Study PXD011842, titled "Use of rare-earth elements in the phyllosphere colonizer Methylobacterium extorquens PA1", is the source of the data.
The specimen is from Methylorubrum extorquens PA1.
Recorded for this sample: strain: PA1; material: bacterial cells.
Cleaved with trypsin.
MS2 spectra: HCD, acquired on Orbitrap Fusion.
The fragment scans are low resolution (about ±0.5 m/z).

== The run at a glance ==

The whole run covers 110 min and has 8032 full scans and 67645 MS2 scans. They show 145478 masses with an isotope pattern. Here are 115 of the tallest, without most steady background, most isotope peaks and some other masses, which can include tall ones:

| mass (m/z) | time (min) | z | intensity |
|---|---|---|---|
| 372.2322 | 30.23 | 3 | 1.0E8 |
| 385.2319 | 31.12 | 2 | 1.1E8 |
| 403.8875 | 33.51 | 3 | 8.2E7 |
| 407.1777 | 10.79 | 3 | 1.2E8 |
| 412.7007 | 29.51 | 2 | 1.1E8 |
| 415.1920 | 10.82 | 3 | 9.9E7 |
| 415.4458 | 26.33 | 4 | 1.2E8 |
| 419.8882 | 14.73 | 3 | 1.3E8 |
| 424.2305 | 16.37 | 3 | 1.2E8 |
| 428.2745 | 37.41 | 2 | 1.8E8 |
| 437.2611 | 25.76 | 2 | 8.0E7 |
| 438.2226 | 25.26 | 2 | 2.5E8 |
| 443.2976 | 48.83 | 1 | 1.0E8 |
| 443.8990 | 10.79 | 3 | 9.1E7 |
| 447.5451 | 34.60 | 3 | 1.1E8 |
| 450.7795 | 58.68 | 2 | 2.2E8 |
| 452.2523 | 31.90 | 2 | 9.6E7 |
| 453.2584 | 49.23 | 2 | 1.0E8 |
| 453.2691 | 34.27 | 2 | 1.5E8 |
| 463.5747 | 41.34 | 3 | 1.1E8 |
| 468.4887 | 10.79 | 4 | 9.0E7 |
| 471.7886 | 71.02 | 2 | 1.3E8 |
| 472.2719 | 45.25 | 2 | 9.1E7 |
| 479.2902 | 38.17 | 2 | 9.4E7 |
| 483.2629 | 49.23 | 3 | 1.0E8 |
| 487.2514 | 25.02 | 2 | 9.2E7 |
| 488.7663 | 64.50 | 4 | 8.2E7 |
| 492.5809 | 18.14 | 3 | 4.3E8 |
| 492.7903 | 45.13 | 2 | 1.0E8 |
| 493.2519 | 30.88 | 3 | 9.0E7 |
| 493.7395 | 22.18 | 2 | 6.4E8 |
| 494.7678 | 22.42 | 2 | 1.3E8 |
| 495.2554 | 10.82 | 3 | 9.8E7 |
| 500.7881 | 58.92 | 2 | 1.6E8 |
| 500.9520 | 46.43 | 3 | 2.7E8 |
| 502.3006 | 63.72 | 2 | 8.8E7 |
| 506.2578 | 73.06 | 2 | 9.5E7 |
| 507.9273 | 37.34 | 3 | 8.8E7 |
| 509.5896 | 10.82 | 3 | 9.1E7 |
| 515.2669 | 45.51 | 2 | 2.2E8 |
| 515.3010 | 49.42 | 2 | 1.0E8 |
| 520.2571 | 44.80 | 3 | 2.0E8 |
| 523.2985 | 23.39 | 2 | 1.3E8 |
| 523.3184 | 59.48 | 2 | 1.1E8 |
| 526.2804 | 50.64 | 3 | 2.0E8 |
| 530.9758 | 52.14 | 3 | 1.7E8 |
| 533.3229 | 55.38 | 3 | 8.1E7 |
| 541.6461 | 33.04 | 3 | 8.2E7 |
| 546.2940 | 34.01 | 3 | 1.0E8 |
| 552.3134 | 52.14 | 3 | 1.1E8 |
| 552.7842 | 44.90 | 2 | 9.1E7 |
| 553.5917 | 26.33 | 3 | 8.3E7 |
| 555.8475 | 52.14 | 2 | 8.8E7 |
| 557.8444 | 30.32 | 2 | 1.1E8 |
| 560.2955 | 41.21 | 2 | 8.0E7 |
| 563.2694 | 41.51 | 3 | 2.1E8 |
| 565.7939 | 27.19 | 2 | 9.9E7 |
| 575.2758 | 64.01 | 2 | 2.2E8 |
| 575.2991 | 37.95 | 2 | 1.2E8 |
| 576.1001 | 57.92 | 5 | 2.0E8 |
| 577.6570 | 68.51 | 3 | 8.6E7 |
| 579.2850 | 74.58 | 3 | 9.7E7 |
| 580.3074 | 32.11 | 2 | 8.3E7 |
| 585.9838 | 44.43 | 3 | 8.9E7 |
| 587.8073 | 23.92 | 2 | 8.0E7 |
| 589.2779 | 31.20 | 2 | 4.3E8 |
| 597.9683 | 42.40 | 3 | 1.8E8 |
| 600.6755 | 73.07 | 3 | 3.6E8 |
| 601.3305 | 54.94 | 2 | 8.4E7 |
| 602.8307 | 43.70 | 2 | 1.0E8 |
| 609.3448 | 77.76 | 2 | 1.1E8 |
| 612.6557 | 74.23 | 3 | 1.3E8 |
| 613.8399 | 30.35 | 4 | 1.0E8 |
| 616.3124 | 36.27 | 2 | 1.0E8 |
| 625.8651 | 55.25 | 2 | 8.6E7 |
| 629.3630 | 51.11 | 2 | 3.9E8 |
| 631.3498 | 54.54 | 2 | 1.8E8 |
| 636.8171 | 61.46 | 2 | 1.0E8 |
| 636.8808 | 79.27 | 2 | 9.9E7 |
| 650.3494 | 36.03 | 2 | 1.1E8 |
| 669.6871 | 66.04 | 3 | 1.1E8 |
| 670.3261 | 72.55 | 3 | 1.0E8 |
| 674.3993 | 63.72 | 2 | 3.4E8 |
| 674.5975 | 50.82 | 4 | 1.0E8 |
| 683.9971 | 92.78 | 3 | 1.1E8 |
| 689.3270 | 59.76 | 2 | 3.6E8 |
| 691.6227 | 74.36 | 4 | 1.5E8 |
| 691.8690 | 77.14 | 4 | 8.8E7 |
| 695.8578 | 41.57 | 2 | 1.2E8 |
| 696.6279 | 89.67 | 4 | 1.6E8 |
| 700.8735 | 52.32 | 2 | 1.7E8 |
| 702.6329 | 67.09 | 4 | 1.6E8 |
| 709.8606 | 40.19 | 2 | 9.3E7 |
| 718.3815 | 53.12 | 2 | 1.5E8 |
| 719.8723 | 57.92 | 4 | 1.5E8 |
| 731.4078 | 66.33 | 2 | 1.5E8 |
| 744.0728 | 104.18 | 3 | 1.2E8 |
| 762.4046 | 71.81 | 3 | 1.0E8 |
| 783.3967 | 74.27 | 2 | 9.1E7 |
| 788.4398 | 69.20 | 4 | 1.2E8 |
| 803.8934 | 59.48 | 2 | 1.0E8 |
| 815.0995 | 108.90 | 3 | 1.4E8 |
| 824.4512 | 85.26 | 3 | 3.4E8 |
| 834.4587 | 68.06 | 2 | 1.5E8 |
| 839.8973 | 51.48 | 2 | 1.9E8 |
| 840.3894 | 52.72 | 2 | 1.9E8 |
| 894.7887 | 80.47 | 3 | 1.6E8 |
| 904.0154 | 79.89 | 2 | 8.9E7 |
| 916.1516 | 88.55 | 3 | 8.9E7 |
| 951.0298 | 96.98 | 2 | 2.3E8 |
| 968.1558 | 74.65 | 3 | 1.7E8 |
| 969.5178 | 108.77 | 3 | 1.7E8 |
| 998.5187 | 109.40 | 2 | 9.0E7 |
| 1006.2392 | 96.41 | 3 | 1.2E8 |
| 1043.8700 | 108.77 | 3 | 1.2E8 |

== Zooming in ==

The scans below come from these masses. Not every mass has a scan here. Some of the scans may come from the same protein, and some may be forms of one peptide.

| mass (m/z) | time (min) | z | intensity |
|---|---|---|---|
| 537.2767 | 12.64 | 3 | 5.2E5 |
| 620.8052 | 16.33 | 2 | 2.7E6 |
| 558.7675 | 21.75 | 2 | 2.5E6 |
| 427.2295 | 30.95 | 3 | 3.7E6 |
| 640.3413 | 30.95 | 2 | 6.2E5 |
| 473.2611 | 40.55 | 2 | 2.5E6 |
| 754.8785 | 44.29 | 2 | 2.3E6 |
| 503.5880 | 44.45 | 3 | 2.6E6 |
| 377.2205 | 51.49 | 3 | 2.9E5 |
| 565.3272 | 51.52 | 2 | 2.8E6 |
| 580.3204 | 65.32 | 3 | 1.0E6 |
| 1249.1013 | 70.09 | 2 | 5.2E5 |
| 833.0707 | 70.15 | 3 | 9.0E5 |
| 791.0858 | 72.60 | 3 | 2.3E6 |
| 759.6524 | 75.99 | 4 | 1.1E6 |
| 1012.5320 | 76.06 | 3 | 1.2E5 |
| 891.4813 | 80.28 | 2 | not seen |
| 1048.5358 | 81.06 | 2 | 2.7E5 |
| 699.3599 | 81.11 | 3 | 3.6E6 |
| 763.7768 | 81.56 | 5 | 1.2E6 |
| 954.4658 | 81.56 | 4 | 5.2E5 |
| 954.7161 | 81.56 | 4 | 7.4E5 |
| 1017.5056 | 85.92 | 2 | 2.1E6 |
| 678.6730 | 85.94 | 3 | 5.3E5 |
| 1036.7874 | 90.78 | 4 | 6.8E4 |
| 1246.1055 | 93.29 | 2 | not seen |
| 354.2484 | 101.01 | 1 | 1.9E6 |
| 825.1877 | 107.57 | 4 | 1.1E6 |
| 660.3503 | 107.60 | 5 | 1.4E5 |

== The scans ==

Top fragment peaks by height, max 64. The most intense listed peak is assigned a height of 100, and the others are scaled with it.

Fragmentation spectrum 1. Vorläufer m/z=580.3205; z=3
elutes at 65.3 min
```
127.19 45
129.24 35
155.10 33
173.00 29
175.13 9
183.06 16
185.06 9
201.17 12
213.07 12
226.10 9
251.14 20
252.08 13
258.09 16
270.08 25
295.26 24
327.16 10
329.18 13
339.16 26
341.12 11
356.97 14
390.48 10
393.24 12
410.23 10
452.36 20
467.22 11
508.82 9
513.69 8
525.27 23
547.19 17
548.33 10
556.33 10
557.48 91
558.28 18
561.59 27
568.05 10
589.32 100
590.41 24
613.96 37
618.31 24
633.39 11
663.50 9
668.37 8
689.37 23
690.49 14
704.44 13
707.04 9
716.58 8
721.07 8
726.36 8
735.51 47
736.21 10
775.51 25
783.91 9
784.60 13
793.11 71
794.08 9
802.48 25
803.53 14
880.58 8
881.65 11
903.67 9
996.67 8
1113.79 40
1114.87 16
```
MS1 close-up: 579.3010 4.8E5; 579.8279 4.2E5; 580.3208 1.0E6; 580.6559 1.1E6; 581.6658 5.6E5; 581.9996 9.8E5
Suggested sequence: GPDGSVLPLKADPVAFR
Probability: 0.99
Peak identities:
a2: 127.19
b2: 155.10
y1: 175.13
b3: 270.08
y5++: 295.26
b4: 327.16
y3: 393.24
y8++: 452.36
y9++: 508.82
y10++: 557.48
y5: 589.32
y5 M+1: 590.41
y11++: 613.96
y12++: 663.50
y6: 704.44
y13++: 707.04
y14++: 735.51
y7: 775.51
y15++: 793.11
y8: 903.67
y10: 1113.79
y10 M+1: 1114.87

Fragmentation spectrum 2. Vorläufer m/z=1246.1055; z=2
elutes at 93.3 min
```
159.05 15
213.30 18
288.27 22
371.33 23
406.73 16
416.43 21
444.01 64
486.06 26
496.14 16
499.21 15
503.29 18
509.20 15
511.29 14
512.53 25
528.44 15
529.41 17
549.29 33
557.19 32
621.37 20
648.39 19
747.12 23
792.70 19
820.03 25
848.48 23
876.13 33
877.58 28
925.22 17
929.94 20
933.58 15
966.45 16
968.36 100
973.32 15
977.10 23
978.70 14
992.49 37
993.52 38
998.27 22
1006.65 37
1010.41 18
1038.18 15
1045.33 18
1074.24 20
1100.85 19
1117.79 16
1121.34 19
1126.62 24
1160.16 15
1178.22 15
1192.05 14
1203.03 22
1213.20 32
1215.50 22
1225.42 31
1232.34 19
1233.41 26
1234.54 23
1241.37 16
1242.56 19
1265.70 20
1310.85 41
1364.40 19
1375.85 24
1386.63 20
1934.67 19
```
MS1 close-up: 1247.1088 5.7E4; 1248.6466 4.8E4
Suggested sequence: AGEWIPNQYGGNENLDAINFLR
Probability: 0.90
Peak identities:
imm. W: 159.05
y2: 288.27
b4: 444.01
a5: 529.41
y4: 549.29
b5: 557.19
y7: 848.48
y17++: 968.36
y19++: 1117.79
y12: 1375.85

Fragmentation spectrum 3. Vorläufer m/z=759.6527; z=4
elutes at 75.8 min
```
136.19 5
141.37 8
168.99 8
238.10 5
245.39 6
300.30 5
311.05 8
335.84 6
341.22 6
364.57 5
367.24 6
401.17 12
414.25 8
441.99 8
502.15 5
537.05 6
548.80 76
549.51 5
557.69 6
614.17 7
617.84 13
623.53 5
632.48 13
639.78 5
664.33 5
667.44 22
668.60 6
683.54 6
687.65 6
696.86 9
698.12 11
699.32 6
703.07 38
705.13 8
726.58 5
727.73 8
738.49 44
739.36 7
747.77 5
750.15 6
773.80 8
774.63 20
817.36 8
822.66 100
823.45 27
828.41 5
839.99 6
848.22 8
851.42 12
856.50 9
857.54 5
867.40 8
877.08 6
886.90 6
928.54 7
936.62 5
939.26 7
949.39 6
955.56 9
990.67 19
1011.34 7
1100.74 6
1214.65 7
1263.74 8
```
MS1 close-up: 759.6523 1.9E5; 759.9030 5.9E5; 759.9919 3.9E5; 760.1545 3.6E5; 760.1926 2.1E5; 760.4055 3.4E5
Suggested sequence: TADGLRIEPFYEPAAAVAQPVRAPGPWR
Probability: 0.99
Peak identities:
imm. Y: 136.19
y16+++: 548.80
b6: 614.17
y11++: 617.84
b11++: 632.48
y12++: 667.44
y6: 683.54
b12++: 696.86
y13++: 703.07
y20+++: 727.73
y14++: 738.49
y15++: 773.80
y16++: 822.66
b8: 856.50
b8 M+1: 857.54
y26+++: 955.56
b10: 1100.74
b11: 1263.74

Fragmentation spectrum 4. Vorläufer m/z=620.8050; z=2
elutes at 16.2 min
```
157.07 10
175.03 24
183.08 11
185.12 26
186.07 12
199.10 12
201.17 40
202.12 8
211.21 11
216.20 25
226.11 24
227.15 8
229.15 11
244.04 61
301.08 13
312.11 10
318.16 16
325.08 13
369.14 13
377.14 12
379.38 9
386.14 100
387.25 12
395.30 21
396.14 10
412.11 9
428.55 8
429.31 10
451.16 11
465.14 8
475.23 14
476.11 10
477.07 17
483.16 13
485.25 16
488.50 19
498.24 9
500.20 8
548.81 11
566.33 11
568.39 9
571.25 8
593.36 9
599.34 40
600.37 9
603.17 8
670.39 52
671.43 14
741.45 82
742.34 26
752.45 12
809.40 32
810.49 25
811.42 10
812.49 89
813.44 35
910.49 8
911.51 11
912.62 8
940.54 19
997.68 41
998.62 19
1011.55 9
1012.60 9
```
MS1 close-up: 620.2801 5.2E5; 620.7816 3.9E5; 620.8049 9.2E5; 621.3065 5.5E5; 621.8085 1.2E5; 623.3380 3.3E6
Suggested sequence: NEGQAAANVPNR
Probability: 0.99
Peak identities:
y1: 175.03
a2: 216.20
b2-H2O: 226.11
b2: 244.04
b3: 301.08
y3: 386.14
y3 M+1: 387.25
b4-NH3: 412.11
b4: 429.31
b5-NH3: 483.16
y4: 485.25
b5: 500.20
b6: 571.25
y5: 599.34
y5 M+1: 600.37
y6: 670.39
y6 M+1: 671.43
y7: 741.45
y7 M+1: 742.34
y8: 812.49
y8 M+1: 813.44
y9: 940.54
y10: 997.68
y10 M+1: 998.62

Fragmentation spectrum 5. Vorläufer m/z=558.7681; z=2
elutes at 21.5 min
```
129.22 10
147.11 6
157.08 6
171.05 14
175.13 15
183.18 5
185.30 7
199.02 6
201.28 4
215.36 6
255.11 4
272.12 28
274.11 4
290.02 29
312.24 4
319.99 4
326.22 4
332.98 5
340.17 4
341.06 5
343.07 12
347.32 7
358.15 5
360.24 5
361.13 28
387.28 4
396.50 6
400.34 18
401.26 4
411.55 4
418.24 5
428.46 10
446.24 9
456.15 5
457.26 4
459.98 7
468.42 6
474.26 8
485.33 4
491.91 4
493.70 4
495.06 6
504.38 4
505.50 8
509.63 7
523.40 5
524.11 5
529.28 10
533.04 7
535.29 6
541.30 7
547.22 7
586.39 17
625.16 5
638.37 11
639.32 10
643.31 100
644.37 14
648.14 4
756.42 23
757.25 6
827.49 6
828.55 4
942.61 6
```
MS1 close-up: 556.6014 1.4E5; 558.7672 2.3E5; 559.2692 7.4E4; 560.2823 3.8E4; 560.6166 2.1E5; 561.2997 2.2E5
Suggested sequence: SSDALGGEGAPR
Probability: 0.99
Peak identities:
a2: 147.11
y1 or b2: 175.13
y2-NH3: 255.11
b3-H2O or y2: 272.12
b3: 290.02
y3-NH3: 326.22
b4-H2O: 343.07
b4: 361.13
y4: 400.34
y4 M+1: 401.26
a5: 446.24
b5-H2O: 456.15
b5: 474.26
y5: 529.28
y6: 586.39
y7: 643.31
y7 M+1: 644.37
y8: 756.42
y8 M+1: 757.25
y9: 827.49
y9 M+1: 828.55

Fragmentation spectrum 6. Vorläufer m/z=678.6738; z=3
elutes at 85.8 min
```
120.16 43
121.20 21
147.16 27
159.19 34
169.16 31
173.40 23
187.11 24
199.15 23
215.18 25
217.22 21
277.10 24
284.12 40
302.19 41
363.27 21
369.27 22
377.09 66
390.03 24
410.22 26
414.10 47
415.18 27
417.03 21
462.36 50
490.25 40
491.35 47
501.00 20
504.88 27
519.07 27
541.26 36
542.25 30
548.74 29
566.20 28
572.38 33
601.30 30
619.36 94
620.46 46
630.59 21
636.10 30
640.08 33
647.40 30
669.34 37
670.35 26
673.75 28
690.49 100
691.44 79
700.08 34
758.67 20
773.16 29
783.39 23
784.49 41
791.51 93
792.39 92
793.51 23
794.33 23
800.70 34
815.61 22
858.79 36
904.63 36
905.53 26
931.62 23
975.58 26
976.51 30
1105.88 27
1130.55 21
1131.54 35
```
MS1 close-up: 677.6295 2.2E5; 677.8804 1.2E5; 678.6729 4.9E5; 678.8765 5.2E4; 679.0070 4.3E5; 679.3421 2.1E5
Suggested sequence: VSDPAAGAGGFEALTAELTEK
Probability: 0.99
Peak identities:
imm. F: 120.16
y1: 147.16
a2: 159.19
b2-H2O: 169.16
b2: 187.11
b3-H2O: 284.12
b3: 302.19
y3: 377.09
y4: 490.25
b6: 541.26
b13++: 566.20
y5: 619.36
y5 M+1: 620.46
b8: 669.34
y6: 690.49
b17++: 773.16
b10: 783.39
y7: 791.51
y8: 904.63
y8 M+1: 905.53
y9: 975.58
b13: 1130.55

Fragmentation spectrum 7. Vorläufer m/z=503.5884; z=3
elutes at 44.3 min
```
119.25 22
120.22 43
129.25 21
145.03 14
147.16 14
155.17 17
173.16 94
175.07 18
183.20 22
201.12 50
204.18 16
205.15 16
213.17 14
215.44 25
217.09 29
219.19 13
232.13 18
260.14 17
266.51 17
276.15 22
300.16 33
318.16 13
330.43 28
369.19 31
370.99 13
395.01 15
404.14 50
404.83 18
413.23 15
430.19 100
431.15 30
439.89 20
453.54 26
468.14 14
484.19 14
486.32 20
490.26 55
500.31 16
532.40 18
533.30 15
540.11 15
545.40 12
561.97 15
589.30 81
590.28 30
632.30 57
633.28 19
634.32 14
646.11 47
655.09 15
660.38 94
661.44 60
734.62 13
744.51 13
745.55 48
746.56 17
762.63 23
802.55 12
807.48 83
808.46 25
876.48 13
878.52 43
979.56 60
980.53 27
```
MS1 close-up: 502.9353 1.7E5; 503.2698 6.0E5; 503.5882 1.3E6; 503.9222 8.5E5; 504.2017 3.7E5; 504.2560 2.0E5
Suggested sequence: LSETVTAFAGYHGR
Probability: 0.99
Peak identities:
imm. F: 120.22
a2: 173.16
y1: 175.07
b2-H2O: 183.20
b2: 201.12
y2: 232.13
y3: 369.19
y7++: 404.14
b4-H2O: 413.23
y8++: 439.89
y9++: 490.26
y4: 532.40
y10++: 540.11
b11-H2O++: 561.97
y5: 589.30
y12++: 655.09
y6: 660.38
y7: 807.48
y7 M+1: 808.46
y8: 878.52
y9: 979.56
y9 M+1: 980.53

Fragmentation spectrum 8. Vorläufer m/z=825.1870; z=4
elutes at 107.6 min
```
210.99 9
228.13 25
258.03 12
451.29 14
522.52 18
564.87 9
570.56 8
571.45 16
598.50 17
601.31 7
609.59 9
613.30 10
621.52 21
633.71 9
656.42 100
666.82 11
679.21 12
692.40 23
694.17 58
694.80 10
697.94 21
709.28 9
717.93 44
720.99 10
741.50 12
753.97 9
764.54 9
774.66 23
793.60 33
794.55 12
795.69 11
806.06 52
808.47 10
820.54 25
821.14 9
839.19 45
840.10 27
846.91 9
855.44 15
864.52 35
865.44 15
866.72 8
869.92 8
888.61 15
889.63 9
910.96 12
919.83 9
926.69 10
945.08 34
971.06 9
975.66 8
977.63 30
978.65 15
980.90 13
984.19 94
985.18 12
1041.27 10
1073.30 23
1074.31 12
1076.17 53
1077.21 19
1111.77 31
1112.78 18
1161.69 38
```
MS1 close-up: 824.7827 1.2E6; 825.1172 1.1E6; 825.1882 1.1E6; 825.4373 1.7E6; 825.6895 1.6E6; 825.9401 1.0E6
Suggested sequence: AALADARPYHEAGASEVQELAAVLATAVAYLR
Probability: 0.99
Peak identities:
a3: 228.13
y3: 451.29
y4: 522.52
b11++: 598.50
y5: 621.52
b19+++: 656.42
y6: 692.40
b20+++: 694.17
b14++: 697.94
b21+++: 717.93
b15++ or b22+++: 741.50
b23+++: 774.66
y7: 793.60
y7 M+1: 794.55
b16++: 806.06
b17++: 855.44
y8: 864.52
y8 M+1: 865.44
b18++: 919.83
y9: 977.63
y9 M+1: 978.65
b19++: 984.19
b21++: 1076.17
b22++: 1111.77

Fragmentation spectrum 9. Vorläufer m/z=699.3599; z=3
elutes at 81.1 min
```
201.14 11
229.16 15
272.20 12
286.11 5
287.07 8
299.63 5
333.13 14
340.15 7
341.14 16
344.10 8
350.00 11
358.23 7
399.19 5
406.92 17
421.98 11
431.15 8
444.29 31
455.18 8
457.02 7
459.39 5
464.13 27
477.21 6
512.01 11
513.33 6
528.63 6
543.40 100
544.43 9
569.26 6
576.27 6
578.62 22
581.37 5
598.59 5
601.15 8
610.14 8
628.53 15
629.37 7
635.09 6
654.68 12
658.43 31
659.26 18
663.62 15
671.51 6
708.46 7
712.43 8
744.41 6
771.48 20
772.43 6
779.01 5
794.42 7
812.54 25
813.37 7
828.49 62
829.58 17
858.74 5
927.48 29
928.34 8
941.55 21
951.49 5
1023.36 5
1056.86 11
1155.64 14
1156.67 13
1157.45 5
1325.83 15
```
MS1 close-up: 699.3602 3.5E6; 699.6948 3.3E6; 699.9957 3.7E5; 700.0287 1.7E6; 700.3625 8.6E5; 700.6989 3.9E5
Suggested sequence: RGDDPSALDLDLGLDPIGTR
Probability: 0.99
Peak identities:
y5++: 272.20
y3: 333.13
b8++: 406.92
b4: 444.29
b10-H2O++: 512.01
a5: 513.33
y5: 543.40
y5 M+1: 544.43
b11++: 578.62
b12++: 635.09
y6: 658.43
y6 M+1: 659.26
b13++: 663.62
y7: 771.48
y7 M+1: 772.43
b8-H2O: 794.42
b8: 812.54
b8 M+1: 813.37
y8: 828.49
y8 M+1: 829.58
b9: 927.48
b9 M+1: 928.34
y9: 941.55
b11: 1155.64
b13: 1325.83

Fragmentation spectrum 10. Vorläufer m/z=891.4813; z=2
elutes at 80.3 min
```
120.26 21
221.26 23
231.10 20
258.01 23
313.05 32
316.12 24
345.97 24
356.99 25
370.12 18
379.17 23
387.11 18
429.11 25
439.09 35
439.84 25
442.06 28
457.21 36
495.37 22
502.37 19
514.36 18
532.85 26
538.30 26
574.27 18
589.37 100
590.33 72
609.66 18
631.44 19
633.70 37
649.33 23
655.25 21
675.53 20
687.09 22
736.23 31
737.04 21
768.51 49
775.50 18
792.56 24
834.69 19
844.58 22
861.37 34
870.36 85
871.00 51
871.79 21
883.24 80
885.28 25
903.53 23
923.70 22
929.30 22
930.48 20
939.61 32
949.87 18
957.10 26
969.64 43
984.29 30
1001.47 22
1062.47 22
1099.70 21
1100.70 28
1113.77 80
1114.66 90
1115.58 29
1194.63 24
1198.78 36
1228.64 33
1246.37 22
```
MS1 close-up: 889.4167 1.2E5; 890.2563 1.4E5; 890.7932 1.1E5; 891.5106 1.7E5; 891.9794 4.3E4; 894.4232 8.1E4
Against scan 1, this peptide measures about 43.01 Da heavier. The peaks in common include scan 1's y5, y7, y8 and y10. Shifted by that mass: scan 1's b3 to 313.05, b4 to 370.12.
Suggested sequence: [+43.0058]-GPDGSVLPLKADPVAFR
Probability: 0.85
Peak identities:
imm. F: 120.26
b3: 313.05
b4: 370.12
a5: 429.11
b5-H2O: 439.09
b5: 457.21
b6-H2O: 538.30
y5: 589.37
y7: 775.50
y8: 903.53
y10: 1113.77

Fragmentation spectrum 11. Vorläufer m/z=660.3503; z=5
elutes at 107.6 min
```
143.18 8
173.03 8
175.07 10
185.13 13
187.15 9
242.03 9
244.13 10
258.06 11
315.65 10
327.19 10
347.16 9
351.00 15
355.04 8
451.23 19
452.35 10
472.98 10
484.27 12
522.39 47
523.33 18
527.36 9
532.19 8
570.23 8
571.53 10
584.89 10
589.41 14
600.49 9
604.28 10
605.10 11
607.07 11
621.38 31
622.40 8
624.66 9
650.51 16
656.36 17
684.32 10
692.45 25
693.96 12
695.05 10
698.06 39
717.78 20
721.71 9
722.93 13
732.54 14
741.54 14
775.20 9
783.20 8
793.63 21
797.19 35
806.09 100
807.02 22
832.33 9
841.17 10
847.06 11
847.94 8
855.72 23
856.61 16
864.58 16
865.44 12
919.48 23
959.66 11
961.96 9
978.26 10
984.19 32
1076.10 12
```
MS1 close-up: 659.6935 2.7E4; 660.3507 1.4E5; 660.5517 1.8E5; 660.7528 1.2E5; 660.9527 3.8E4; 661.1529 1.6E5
The same neutral mass as scan 8, at another charge and at about the same time. Shared peaks include that scan's b19++, b21++, y3, y4, y5, y6, y7 and y8.
Suggested sequence: AALADARPYHEAGASEVQELAAVLATAVAYLR
Probability: 0.99
Peak identities:
b2: 143.18
y1: 175.07
b4: 327.19
y3: 451.23
y4: 522.39
y4 M+1: 523.33
y5: 621.38
y5 M+1: 622.40
y6: 692.45
b14++: 698.06
b15++ or b22+++: 741.54
y7: 793.63
b16-H2O++: 797.19
b16++: 806.09
b17++: 855.72
y8: 864.58
b18++: 919.48
y9-H2O: 959.66
b19++: 984.19
b21++: 1076.10

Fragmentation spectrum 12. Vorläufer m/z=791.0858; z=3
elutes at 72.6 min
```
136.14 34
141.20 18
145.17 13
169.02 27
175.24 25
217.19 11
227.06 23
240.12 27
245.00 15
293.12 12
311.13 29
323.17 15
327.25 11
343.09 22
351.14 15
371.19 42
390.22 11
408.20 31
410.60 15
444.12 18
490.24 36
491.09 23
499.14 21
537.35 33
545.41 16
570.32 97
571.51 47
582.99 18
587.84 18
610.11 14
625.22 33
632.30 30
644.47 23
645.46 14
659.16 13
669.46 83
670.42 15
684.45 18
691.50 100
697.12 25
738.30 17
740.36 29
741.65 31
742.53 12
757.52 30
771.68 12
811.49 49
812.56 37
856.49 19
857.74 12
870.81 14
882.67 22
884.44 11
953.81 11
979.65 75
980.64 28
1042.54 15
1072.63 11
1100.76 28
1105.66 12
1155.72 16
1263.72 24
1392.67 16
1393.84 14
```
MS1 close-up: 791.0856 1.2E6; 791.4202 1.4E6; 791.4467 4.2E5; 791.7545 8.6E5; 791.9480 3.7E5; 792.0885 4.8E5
Against scan 3, this peptide measures about 664.35 Da lighter. Shared peaks include scan 3's b8, b11, b11++ and b12++. Shifted by that mass, divided by the ion's charge: scan 3's y16++ to 490.24 (y10++ here).
Suggested sequence: TADGLRIEPFYEPAAAVAQPVR
Probability: 0.99
Peak identities:
imm. Y: 136.14
a2: 145.17
y1: 175.24
b4-H2O: 327.25
y3: 371.19
y10++: 490.24
y4: 499.14
y5: 570.32
y5 M+1: 571.51
b11++: 632.30
y6: 669.46
y6 M+1: 670.42
b12++: 697.12
y7: 740.36
y21+++: 757.52
y8: 811.49
b8: 856.49
y9: 882.67
y10: 979.65
y10 M+1: 980.64
y19++: 1042.54
a10: 1072.63
b11: 1263.72
b12: 1392.67
b12 M+1: 1393.84

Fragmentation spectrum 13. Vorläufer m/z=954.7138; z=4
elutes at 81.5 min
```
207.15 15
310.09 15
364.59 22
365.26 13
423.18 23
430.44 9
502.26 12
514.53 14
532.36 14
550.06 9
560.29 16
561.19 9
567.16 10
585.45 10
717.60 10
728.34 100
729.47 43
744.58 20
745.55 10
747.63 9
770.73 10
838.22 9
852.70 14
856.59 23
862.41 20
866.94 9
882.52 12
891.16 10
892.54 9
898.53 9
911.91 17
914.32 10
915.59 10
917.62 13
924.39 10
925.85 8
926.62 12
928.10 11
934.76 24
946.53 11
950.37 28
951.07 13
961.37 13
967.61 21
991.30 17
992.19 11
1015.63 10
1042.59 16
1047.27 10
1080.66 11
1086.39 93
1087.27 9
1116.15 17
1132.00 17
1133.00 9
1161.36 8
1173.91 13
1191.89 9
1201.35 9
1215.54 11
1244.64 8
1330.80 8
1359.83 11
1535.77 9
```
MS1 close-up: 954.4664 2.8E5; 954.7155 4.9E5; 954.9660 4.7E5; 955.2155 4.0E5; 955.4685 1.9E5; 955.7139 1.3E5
Suggested sequence: DGHLHPDAIAAVMAADHGDAFGVLGPHQ[+0.9840]VAPGTWEVR
Probability: 0.70
Peak identities:
b3: 310.09
b4: 423.18
b10++: 514.53
b11++: 550.06
b5: 560.29
y21+++: 744.58
y8: 915.59
precursor-H2O++++: 950.37
y18++: 961.37
y30+++: 1015.63
y32+++: 1086.39
y21++: 1116.15
y33+++: 1132.00
y22++: 1173.91
b24++: 1191.89
y35+++: 1215.54
y24++: 1244.64
y26++: 1359.83

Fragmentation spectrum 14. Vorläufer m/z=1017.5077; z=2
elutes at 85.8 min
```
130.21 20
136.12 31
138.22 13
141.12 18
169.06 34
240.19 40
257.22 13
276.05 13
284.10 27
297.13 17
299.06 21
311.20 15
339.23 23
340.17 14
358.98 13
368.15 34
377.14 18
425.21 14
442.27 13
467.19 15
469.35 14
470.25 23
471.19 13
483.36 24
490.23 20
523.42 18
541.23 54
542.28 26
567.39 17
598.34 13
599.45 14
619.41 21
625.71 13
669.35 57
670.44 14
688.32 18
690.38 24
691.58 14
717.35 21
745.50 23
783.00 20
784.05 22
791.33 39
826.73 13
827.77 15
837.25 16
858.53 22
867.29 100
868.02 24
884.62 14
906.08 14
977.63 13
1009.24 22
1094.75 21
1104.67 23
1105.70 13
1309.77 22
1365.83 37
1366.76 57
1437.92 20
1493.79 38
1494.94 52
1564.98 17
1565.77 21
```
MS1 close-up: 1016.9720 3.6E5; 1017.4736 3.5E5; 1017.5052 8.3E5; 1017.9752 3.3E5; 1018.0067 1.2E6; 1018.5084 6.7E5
Same neutral mass as scan 6, at another charge and at about the same time. Recurring here: that scan's b6, b8, y3, y4, y5, y6 and y7.
Suggested sequence: VSDPAAGAGGFEALTAELTEK
Probability: 0.99
Peak identities:
b2-H2O: 169.06
y2: 276.05
b3-H2O: 284.10
y3: 377.14
a5: 442.27
b5: 470.25
y4: 490.23
b6-H2O: 523.42
b6: 541.23
b6 M+1: 542.28
b7: 598.34
y5: 619.41
b8: 669.35
b8 M+1: 670.44
y6: 690.38
y16++: 783.00
y7: 791.33
y18++: 867.29
y10: 1104.67
y10 M+1: 1105.70
y13: 1365.83
y15: 1493.79

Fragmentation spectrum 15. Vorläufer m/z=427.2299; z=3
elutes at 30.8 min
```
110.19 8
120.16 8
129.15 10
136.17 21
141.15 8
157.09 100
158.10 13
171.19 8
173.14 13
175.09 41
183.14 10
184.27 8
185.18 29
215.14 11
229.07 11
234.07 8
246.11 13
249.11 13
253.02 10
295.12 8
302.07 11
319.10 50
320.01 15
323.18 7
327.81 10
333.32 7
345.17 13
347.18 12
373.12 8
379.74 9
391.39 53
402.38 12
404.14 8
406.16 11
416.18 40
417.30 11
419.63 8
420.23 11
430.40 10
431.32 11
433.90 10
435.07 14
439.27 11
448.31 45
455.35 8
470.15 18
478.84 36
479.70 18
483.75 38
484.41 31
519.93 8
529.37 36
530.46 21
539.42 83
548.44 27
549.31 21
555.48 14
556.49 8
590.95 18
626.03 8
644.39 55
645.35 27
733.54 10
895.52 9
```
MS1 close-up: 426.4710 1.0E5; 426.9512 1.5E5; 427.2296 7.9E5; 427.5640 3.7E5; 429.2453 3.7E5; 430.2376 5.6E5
Suggested sequence: ALEAGGHDLAVAR
Probability: 0.99
Peak identities:
imm. H: 110.19
y1-H2O or a2: 157.09
y3++: 173.14
y1: 175.09
b2: 185.18
y2: 246.11
b7++: 319.10
y3: 345.17
y7++: 391.39
y4: 416.18
y4 M+1: 417.30
y8++: 420.23
y9++: 448.31
y10++: 483.75
y5: 529.37
y11-H2O++: 539.42
y11++: 548.44
y6: 644.39
y6 M+1: 645.35
y9: 895.52

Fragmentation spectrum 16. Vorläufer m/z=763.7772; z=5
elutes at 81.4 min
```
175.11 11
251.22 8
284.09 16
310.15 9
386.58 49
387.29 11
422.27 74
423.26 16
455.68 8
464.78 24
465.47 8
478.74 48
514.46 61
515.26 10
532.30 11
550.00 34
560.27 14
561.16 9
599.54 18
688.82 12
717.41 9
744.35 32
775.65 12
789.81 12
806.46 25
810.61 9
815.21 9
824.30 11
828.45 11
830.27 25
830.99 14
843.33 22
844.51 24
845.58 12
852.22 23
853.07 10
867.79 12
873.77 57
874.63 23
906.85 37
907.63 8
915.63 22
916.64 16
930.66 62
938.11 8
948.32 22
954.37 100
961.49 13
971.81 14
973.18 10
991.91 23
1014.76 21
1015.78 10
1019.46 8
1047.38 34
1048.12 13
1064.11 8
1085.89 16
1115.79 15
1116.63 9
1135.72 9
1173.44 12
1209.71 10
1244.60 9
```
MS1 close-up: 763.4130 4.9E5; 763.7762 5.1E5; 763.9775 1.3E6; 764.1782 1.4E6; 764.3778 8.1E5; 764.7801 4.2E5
Suggested sequence: DGHLHPDAIAAVMAADHGDAFGVLGPHQVAPGTWEVR
Probability: 0.99
Peak identities:
y1: 175.11
b3: 310.15
b7++: 386.58
b8++: 422.27
b9++: 478.74
b10++: 514.46
a5: 532.30
b11++: 550.00
b5: 560.27
b12++: 599.54
y13++: 717.41
y21+++: 744.35
y23+++: 806.46
b8: 843.33
y7: 844.51
y7 M+1: 845.58
y16++: 852.22
y25+++: 873.77
y26+++: 906.85
y8: 915.63
y8 M+1: 916.64
y9: 1014.76
y9 M+1: 1015.78
y20++: 1047.38
b22++ or y32+++: 1085.89
y21++: 1115.79
y22++: 1173.44
y24++: 1244.60

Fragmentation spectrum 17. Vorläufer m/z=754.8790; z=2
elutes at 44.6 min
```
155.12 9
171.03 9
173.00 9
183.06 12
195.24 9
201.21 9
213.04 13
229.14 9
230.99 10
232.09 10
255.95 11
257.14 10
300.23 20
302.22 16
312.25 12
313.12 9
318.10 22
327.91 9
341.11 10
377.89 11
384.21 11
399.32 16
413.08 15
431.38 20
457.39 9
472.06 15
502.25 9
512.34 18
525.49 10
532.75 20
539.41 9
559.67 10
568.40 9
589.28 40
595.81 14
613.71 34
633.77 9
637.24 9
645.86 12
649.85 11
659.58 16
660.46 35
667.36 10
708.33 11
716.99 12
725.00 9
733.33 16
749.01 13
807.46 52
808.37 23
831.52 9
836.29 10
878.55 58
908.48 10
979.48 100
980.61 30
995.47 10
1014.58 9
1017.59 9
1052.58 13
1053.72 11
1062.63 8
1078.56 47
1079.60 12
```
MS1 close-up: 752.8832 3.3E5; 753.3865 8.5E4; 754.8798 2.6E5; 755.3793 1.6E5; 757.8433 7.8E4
Same neutral mass as scan 7, at another charge and at about the same time. Shared peaks include scan 7's b2, y2, y5, y6, y7, y8 and y9.
Suggested sequence: LSETVTAFAGYHGR
Probability: 0.99
Peak identities:
b2-H2O: 183.06
b2: 201.21
y2: 232.09
a3: 302.22
b3-H2O: 312.25
b4: 431.38
b5-H2O: 512.34
y5: 589.28
y6: 660.46
y7: 807.46
y7 M+1: 808.37
b8-H2O: 831.52
y8: 878.55
y9: 979.48
y9 M+1: 980.61
y10: 1078.56
y10 M+1: 1079.60

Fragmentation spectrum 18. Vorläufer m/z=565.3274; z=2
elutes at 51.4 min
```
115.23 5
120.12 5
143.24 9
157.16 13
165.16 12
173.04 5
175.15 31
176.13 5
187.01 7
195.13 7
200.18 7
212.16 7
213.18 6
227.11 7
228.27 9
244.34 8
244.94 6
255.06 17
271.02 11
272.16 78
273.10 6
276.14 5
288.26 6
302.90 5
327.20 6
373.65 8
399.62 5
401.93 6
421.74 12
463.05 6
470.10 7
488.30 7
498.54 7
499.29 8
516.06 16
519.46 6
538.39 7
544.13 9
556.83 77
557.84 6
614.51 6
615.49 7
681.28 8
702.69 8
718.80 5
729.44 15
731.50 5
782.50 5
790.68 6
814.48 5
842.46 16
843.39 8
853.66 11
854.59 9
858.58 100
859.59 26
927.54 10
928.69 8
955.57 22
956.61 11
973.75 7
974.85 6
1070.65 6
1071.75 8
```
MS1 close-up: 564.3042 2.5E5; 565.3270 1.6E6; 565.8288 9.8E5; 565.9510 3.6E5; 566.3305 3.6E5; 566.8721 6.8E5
Suggested sequence: RDPFVNILR
Probability: 0.99
Peak identities:
imm. F: 120.12
y1-H2O: 157.16
y1: 175.15
b2-NH3: 255.06
b2: 272.16
y2: 288.26
b7++: 421.74
a4: 488.30
b4-NH3: 499.29
y5: 614.51
b5: 615.49
b6: 729.44
a7: 814.48
b7: 842.46
b7 M+1: 843.39
y7: 858.58
y7 M+1: 859.59
a8: 927.54
b8: 955.57
b8 M+1: 956.61

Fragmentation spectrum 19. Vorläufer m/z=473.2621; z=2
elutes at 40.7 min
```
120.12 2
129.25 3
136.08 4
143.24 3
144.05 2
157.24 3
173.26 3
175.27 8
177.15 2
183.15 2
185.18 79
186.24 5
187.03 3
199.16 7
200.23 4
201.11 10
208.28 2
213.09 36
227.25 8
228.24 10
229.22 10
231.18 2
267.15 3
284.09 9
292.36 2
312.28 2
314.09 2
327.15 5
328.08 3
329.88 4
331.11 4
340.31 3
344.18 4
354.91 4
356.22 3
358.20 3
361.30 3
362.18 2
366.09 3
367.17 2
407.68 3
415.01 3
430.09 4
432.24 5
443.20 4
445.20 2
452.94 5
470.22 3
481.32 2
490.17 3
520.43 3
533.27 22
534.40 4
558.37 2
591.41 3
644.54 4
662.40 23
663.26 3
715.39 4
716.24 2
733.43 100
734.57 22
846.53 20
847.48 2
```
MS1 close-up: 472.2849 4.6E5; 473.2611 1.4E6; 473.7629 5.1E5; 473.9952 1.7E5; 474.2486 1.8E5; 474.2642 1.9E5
Suggested sequence: VLAETAWR
Probability: 0.99
Peak identities:
y1: 175.27
a2: 185.18
b2: 213.09
b3: 284.09
y2-NH3: 344.18
y2: 361.30
y3: 432.24
y4: 533.27
y4 M+1: 534.40
y5: 662.40
y5 M+1: 663.26
y6-H2O: 715.39
y6-H2O M+1: 716.24
y6: 733.43
y6 M+1: 734.57
y7: 846.53
y7 M+1: 847.48

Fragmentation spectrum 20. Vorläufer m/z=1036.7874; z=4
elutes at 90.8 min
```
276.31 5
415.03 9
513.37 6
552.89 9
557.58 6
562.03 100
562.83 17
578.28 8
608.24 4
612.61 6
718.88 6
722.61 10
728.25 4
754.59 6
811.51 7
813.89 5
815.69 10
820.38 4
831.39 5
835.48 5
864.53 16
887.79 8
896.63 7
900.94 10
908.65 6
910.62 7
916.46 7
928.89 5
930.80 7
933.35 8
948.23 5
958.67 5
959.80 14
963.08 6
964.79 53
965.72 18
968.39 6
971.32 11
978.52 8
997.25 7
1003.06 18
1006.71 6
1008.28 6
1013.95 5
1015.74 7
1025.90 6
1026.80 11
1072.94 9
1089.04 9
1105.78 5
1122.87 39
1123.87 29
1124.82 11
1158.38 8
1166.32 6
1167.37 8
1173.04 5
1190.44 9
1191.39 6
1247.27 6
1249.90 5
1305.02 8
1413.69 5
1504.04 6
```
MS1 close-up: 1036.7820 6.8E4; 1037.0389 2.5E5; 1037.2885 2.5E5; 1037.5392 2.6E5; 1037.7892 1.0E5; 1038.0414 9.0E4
Suggested sequence: YGGSNVGNMGGVQSQAEQSHGQPHSLSLTLPPLSTLILIR
Probability: 0.90
Peak identities:
y10++: 562.03
b6: 578.28
y7: 815.69
y8-H2O: 910.62
b29-H2O+++: 964.79
y9: 1025.90
b32+++: 1072.94
y31+++: 1089.04
y10-NH3: 1105.78
y10: 1122.87
y10 M+1: 1123.87
b26++: 1305.02

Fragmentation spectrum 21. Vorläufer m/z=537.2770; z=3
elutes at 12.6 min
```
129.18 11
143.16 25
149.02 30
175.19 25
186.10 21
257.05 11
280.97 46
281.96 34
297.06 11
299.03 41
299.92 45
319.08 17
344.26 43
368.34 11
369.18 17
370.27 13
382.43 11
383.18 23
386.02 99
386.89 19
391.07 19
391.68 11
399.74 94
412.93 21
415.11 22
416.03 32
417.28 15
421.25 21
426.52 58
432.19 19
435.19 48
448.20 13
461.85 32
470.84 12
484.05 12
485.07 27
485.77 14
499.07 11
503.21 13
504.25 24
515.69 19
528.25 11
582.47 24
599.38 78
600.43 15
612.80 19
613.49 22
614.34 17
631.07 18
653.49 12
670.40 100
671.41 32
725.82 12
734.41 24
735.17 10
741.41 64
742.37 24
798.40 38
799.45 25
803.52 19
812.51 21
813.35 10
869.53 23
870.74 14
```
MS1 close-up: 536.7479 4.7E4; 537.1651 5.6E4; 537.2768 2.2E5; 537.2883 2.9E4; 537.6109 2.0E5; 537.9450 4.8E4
Compared with scan 4, this peptide measures about 369.21 Da heavier. Recurring here: scan 4's y1, y5, y7 and y8. Moved by the same mass: scan 4's b4 to 798.40 (b8 here), b5 to 869.53 (b9 here).
Suggested sequence: AAARNEGQAAANVPNR
Probability: 0.99
Peak identities:
b2: 143.16
y1: 175.19
a3 or b4++: 186.10
y3-NH3: 369.18
b8++: 399.74
b9++: 435.19
y9++ or b10++: 470.84
y5: 599.38
y5 M+1: 600.43
b13++: 612.80
y6 or b7: 670.40
y14++: 734.41
y7: 741.41
y7 M+1: 742.37
b8: 798.40
b8 M+1: 799.45
y8: 812.51
y8 M+1: 813.35
b9: 869.53

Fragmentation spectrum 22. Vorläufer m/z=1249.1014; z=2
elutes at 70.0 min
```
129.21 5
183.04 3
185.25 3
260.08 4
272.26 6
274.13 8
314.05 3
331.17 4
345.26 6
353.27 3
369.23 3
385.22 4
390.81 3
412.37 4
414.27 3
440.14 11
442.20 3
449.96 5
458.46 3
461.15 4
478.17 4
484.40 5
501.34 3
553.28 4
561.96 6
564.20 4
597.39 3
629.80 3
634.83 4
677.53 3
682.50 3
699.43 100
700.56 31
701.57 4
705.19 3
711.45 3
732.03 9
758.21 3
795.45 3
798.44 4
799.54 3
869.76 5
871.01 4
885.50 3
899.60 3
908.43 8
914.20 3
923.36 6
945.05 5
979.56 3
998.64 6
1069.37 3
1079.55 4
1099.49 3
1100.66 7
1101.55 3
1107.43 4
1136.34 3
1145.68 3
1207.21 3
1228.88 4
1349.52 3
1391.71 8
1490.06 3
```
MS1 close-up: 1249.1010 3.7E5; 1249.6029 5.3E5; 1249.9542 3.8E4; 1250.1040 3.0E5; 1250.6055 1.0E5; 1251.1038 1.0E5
Suggested sequence: IAC[+57.0215]LC[+57.0215]SSDTVYQTEAVPAAEALK
Probability: 0.99
Peak identities:
y1-H2O: 129.21
b2: 185.25
y3: 331.17
b3: 345.26
b4-H2O: 440.14
b4: 458.46
y7-NH3: 682.50
y7: 699.43
y7 M+1: 700.56
y8: 798.44
y10: 998.64
a10: 1079.55
b10: 1107.43

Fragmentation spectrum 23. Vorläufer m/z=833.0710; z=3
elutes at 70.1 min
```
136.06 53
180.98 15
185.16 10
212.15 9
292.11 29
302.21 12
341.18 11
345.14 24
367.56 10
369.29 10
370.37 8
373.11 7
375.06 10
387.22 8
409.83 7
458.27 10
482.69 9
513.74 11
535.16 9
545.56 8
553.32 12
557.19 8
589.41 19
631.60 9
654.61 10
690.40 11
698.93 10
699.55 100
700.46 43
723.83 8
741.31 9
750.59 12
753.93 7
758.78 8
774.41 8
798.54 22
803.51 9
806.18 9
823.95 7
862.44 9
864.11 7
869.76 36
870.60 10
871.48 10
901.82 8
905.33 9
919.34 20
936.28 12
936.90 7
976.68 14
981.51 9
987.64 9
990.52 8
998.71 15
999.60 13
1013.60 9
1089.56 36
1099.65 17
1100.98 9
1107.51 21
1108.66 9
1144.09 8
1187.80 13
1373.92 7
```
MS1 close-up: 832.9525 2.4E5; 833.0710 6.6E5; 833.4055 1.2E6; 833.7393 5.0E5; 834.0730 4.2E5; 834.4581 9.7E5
Same neutral mass as scan 22, at another charge and at about the same time. Recurring here: scan 22's b2, b3, b4, b10, y7, y8 and y10.
Suggested sequence: IAC[+57.0215]LC[+57.0215]SSDTVYQTEAVPAAEALK
Probability: 0.90
Peak identities:
imm. Y: 136.06
b2: 185.16
b3: 345.14
b4: 458.27
y7: 699.55
y7 M+1: 700.46
b13++: 750.59
b7-H2O: 774.41
y8: 798.54
b14-H2O++: 806.18
y9: 869.76
y9 M+1: 870.60
y10-NH3: 981.51
b9-H2O: 990.52
y10: 998.71
b10-H2O: 1089.56
y11: 1099.65
b10: 1107.51
b10 M+1: 1108.66

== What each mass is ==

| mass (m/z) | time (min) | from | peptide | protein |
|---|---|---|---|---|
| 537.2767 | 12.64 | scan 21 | AAARNEGQAAANVPNR | glgB |
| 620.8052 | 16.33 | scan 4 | NEGQAAANVPNR | glgB |
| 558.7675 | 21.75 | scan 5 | SSDALGGEGAPR | glgB |
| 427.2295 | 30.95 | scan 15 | ALEAGGHDLAVAR | a variant or close relative of Methylmalonyl-CoA mutase subunit beta (A0AAX3WNP2) |
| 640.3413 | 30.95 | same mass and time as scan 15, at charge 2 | ALEAGGHDLAVAR | a variant or close relative of Methylmalonyl-CoA mutase subunit beta (A0AAX3WNP2) |
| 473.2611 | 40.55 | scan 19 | VLAETAWR | Methylmalonyl-CoA mutase subunit beta (A0AAX3WNP2) |
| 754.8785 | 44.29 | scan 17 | LSETVTAFAGYHGR | Methylmalonyl-CoA mutase subunit beta (A0AAX3WNP2) |
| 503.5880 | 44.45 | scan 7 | LSETVTAFAGYHGR | Methylmalonyl-CoA mutase subunit beta (A0AAX3WNP2) |
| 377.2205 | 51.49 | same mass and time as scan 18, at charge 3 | RDPFVNILR | Methylmalonyl-CoA mutase subunit beta (A0AAX3WNP2) |
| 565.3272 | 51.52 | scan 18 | RDPFVNILR | Methylmalonyl-CoA mutase subunit beta (A0AAX3WNP2) |
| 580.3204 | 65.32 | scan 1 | GPDGSVLPLKADPVAFR | glgB |
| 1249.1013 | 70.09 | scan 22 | IAC[+57.0215]LC[+57.0215]SSDTVYQTEAVPAAEALK | a variant or close relative of Methylmalonyl-CoA mutase subunit beta (A0AAX3WNP2) |
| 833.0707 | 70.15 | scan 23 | IAC[+57.0215]LC[+57.0215]SSDTVYQTEAVPAAEALK | a variant or close relative of Methylmalonyl-CoA mutase subunit beta (A0AAX3WNP2) |
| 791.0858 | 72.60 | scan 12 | TADGLRIEPFYEPAAAVAQPVR | Methylmalonyl-CoA mutase subunit beta (A0AAX3WNP2) |
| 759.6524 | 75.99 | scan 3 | TADGLRIEPFYEPAAAVAQPVRAPGPWR | Methylmalonyl-CoA mutase subunit beta (A0AAX3WNP2) |
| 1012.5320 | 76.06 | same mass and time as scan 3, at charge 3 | TADGLRIEPFYEPAAAVAQPVRAPGPWR | Methylmalonyl-CoA mutase subunit beta (A0AAX3WNP2) |
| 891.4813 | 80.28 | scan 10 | [+43.0058]-GPDGSVLPLKADPVAFR | glgB |
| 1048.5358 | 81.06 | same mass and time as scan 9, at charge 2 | RGDDPSALDLDLGLDPIGTR | Methylmalonyl-CoA mutase subunit beta (A0AAX3WNP2) |
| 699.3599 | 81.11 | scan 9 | RGDDPSALDLDLGLDPIGTR | Methylmalonyl-CoA mutase subunit beta (A0AAX3WNP2) |
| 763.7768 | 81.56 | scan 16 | DGHLHPDAIAAVMAADHGDAFGVLGPHQVAPGTWEVR | glgB |
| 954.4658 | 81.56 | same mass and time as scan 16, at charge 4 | DGHLHPDAIAAVMAADHGDAFGVLGPHQVAPGTWEVR | glgB |
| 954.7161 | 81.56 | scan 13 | DGHLHPDAIAAVMAADHGDAFGVLGPHQ[+0.9840]VAPGTWEVR (uncertain) | glgB, if the peptide is right |
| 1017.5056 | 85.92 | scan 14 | VSDPAAGAGGFEALTAELTEK | Methylmalonyl-CoA mutase subunit beta (A0AAX3WNP2) |
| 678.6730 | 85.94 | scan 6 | VSDPAAGAGGFEALTAELTEK | Methylmalonyl-CoA mutase subunit beta (A0AAX3WNP2) |
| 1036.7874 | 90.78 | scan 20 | YGGSNVGNMGGVQSQAEQSHGQPHSLSLTLPPLSTLILIR | glgB |
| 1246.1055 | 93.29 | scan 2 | AGEWIPNQYGGNENLDAINFLR | glgB |
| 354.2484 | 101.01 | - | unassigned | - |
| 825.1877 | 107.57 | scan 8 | AALADARPYHEAGASEVQELAAVLATAVAYLR | Methylmalonyl-CoA mutase subunit beta (A0AAX3WNP2) |
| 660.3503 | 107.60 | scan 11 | AALADARPYHEAGASEVQELAAVLATAVAYLR | Methylmalonyl-CoA mutase subunit beta (A0AAX3WNP2) |

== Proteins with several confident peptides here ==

- Scans 1, 2, 4, 5, 10, 16, 20 and 21: 7 peptides of 1,4-alpha-glucan branching enzyme GlgB (glgB, A0A1S1PA53, Methylorubrum extorquens). These scans cover residues 8-23, 35-46, 56-92, 246-262, 477-498 and 743-782 of its 784 residues. Scan 13 may belong here too.
- Scans 3, 6, 7, 8, 9, 11, 12, 14, 15, 17, 18, 19, 22 and 23: 10 peptides of Methylmalonyl-CoA mutase subunit beta (KEC54_13405, A0AAX3WNP2, Methylorubrum extorquens) or of its close relatives.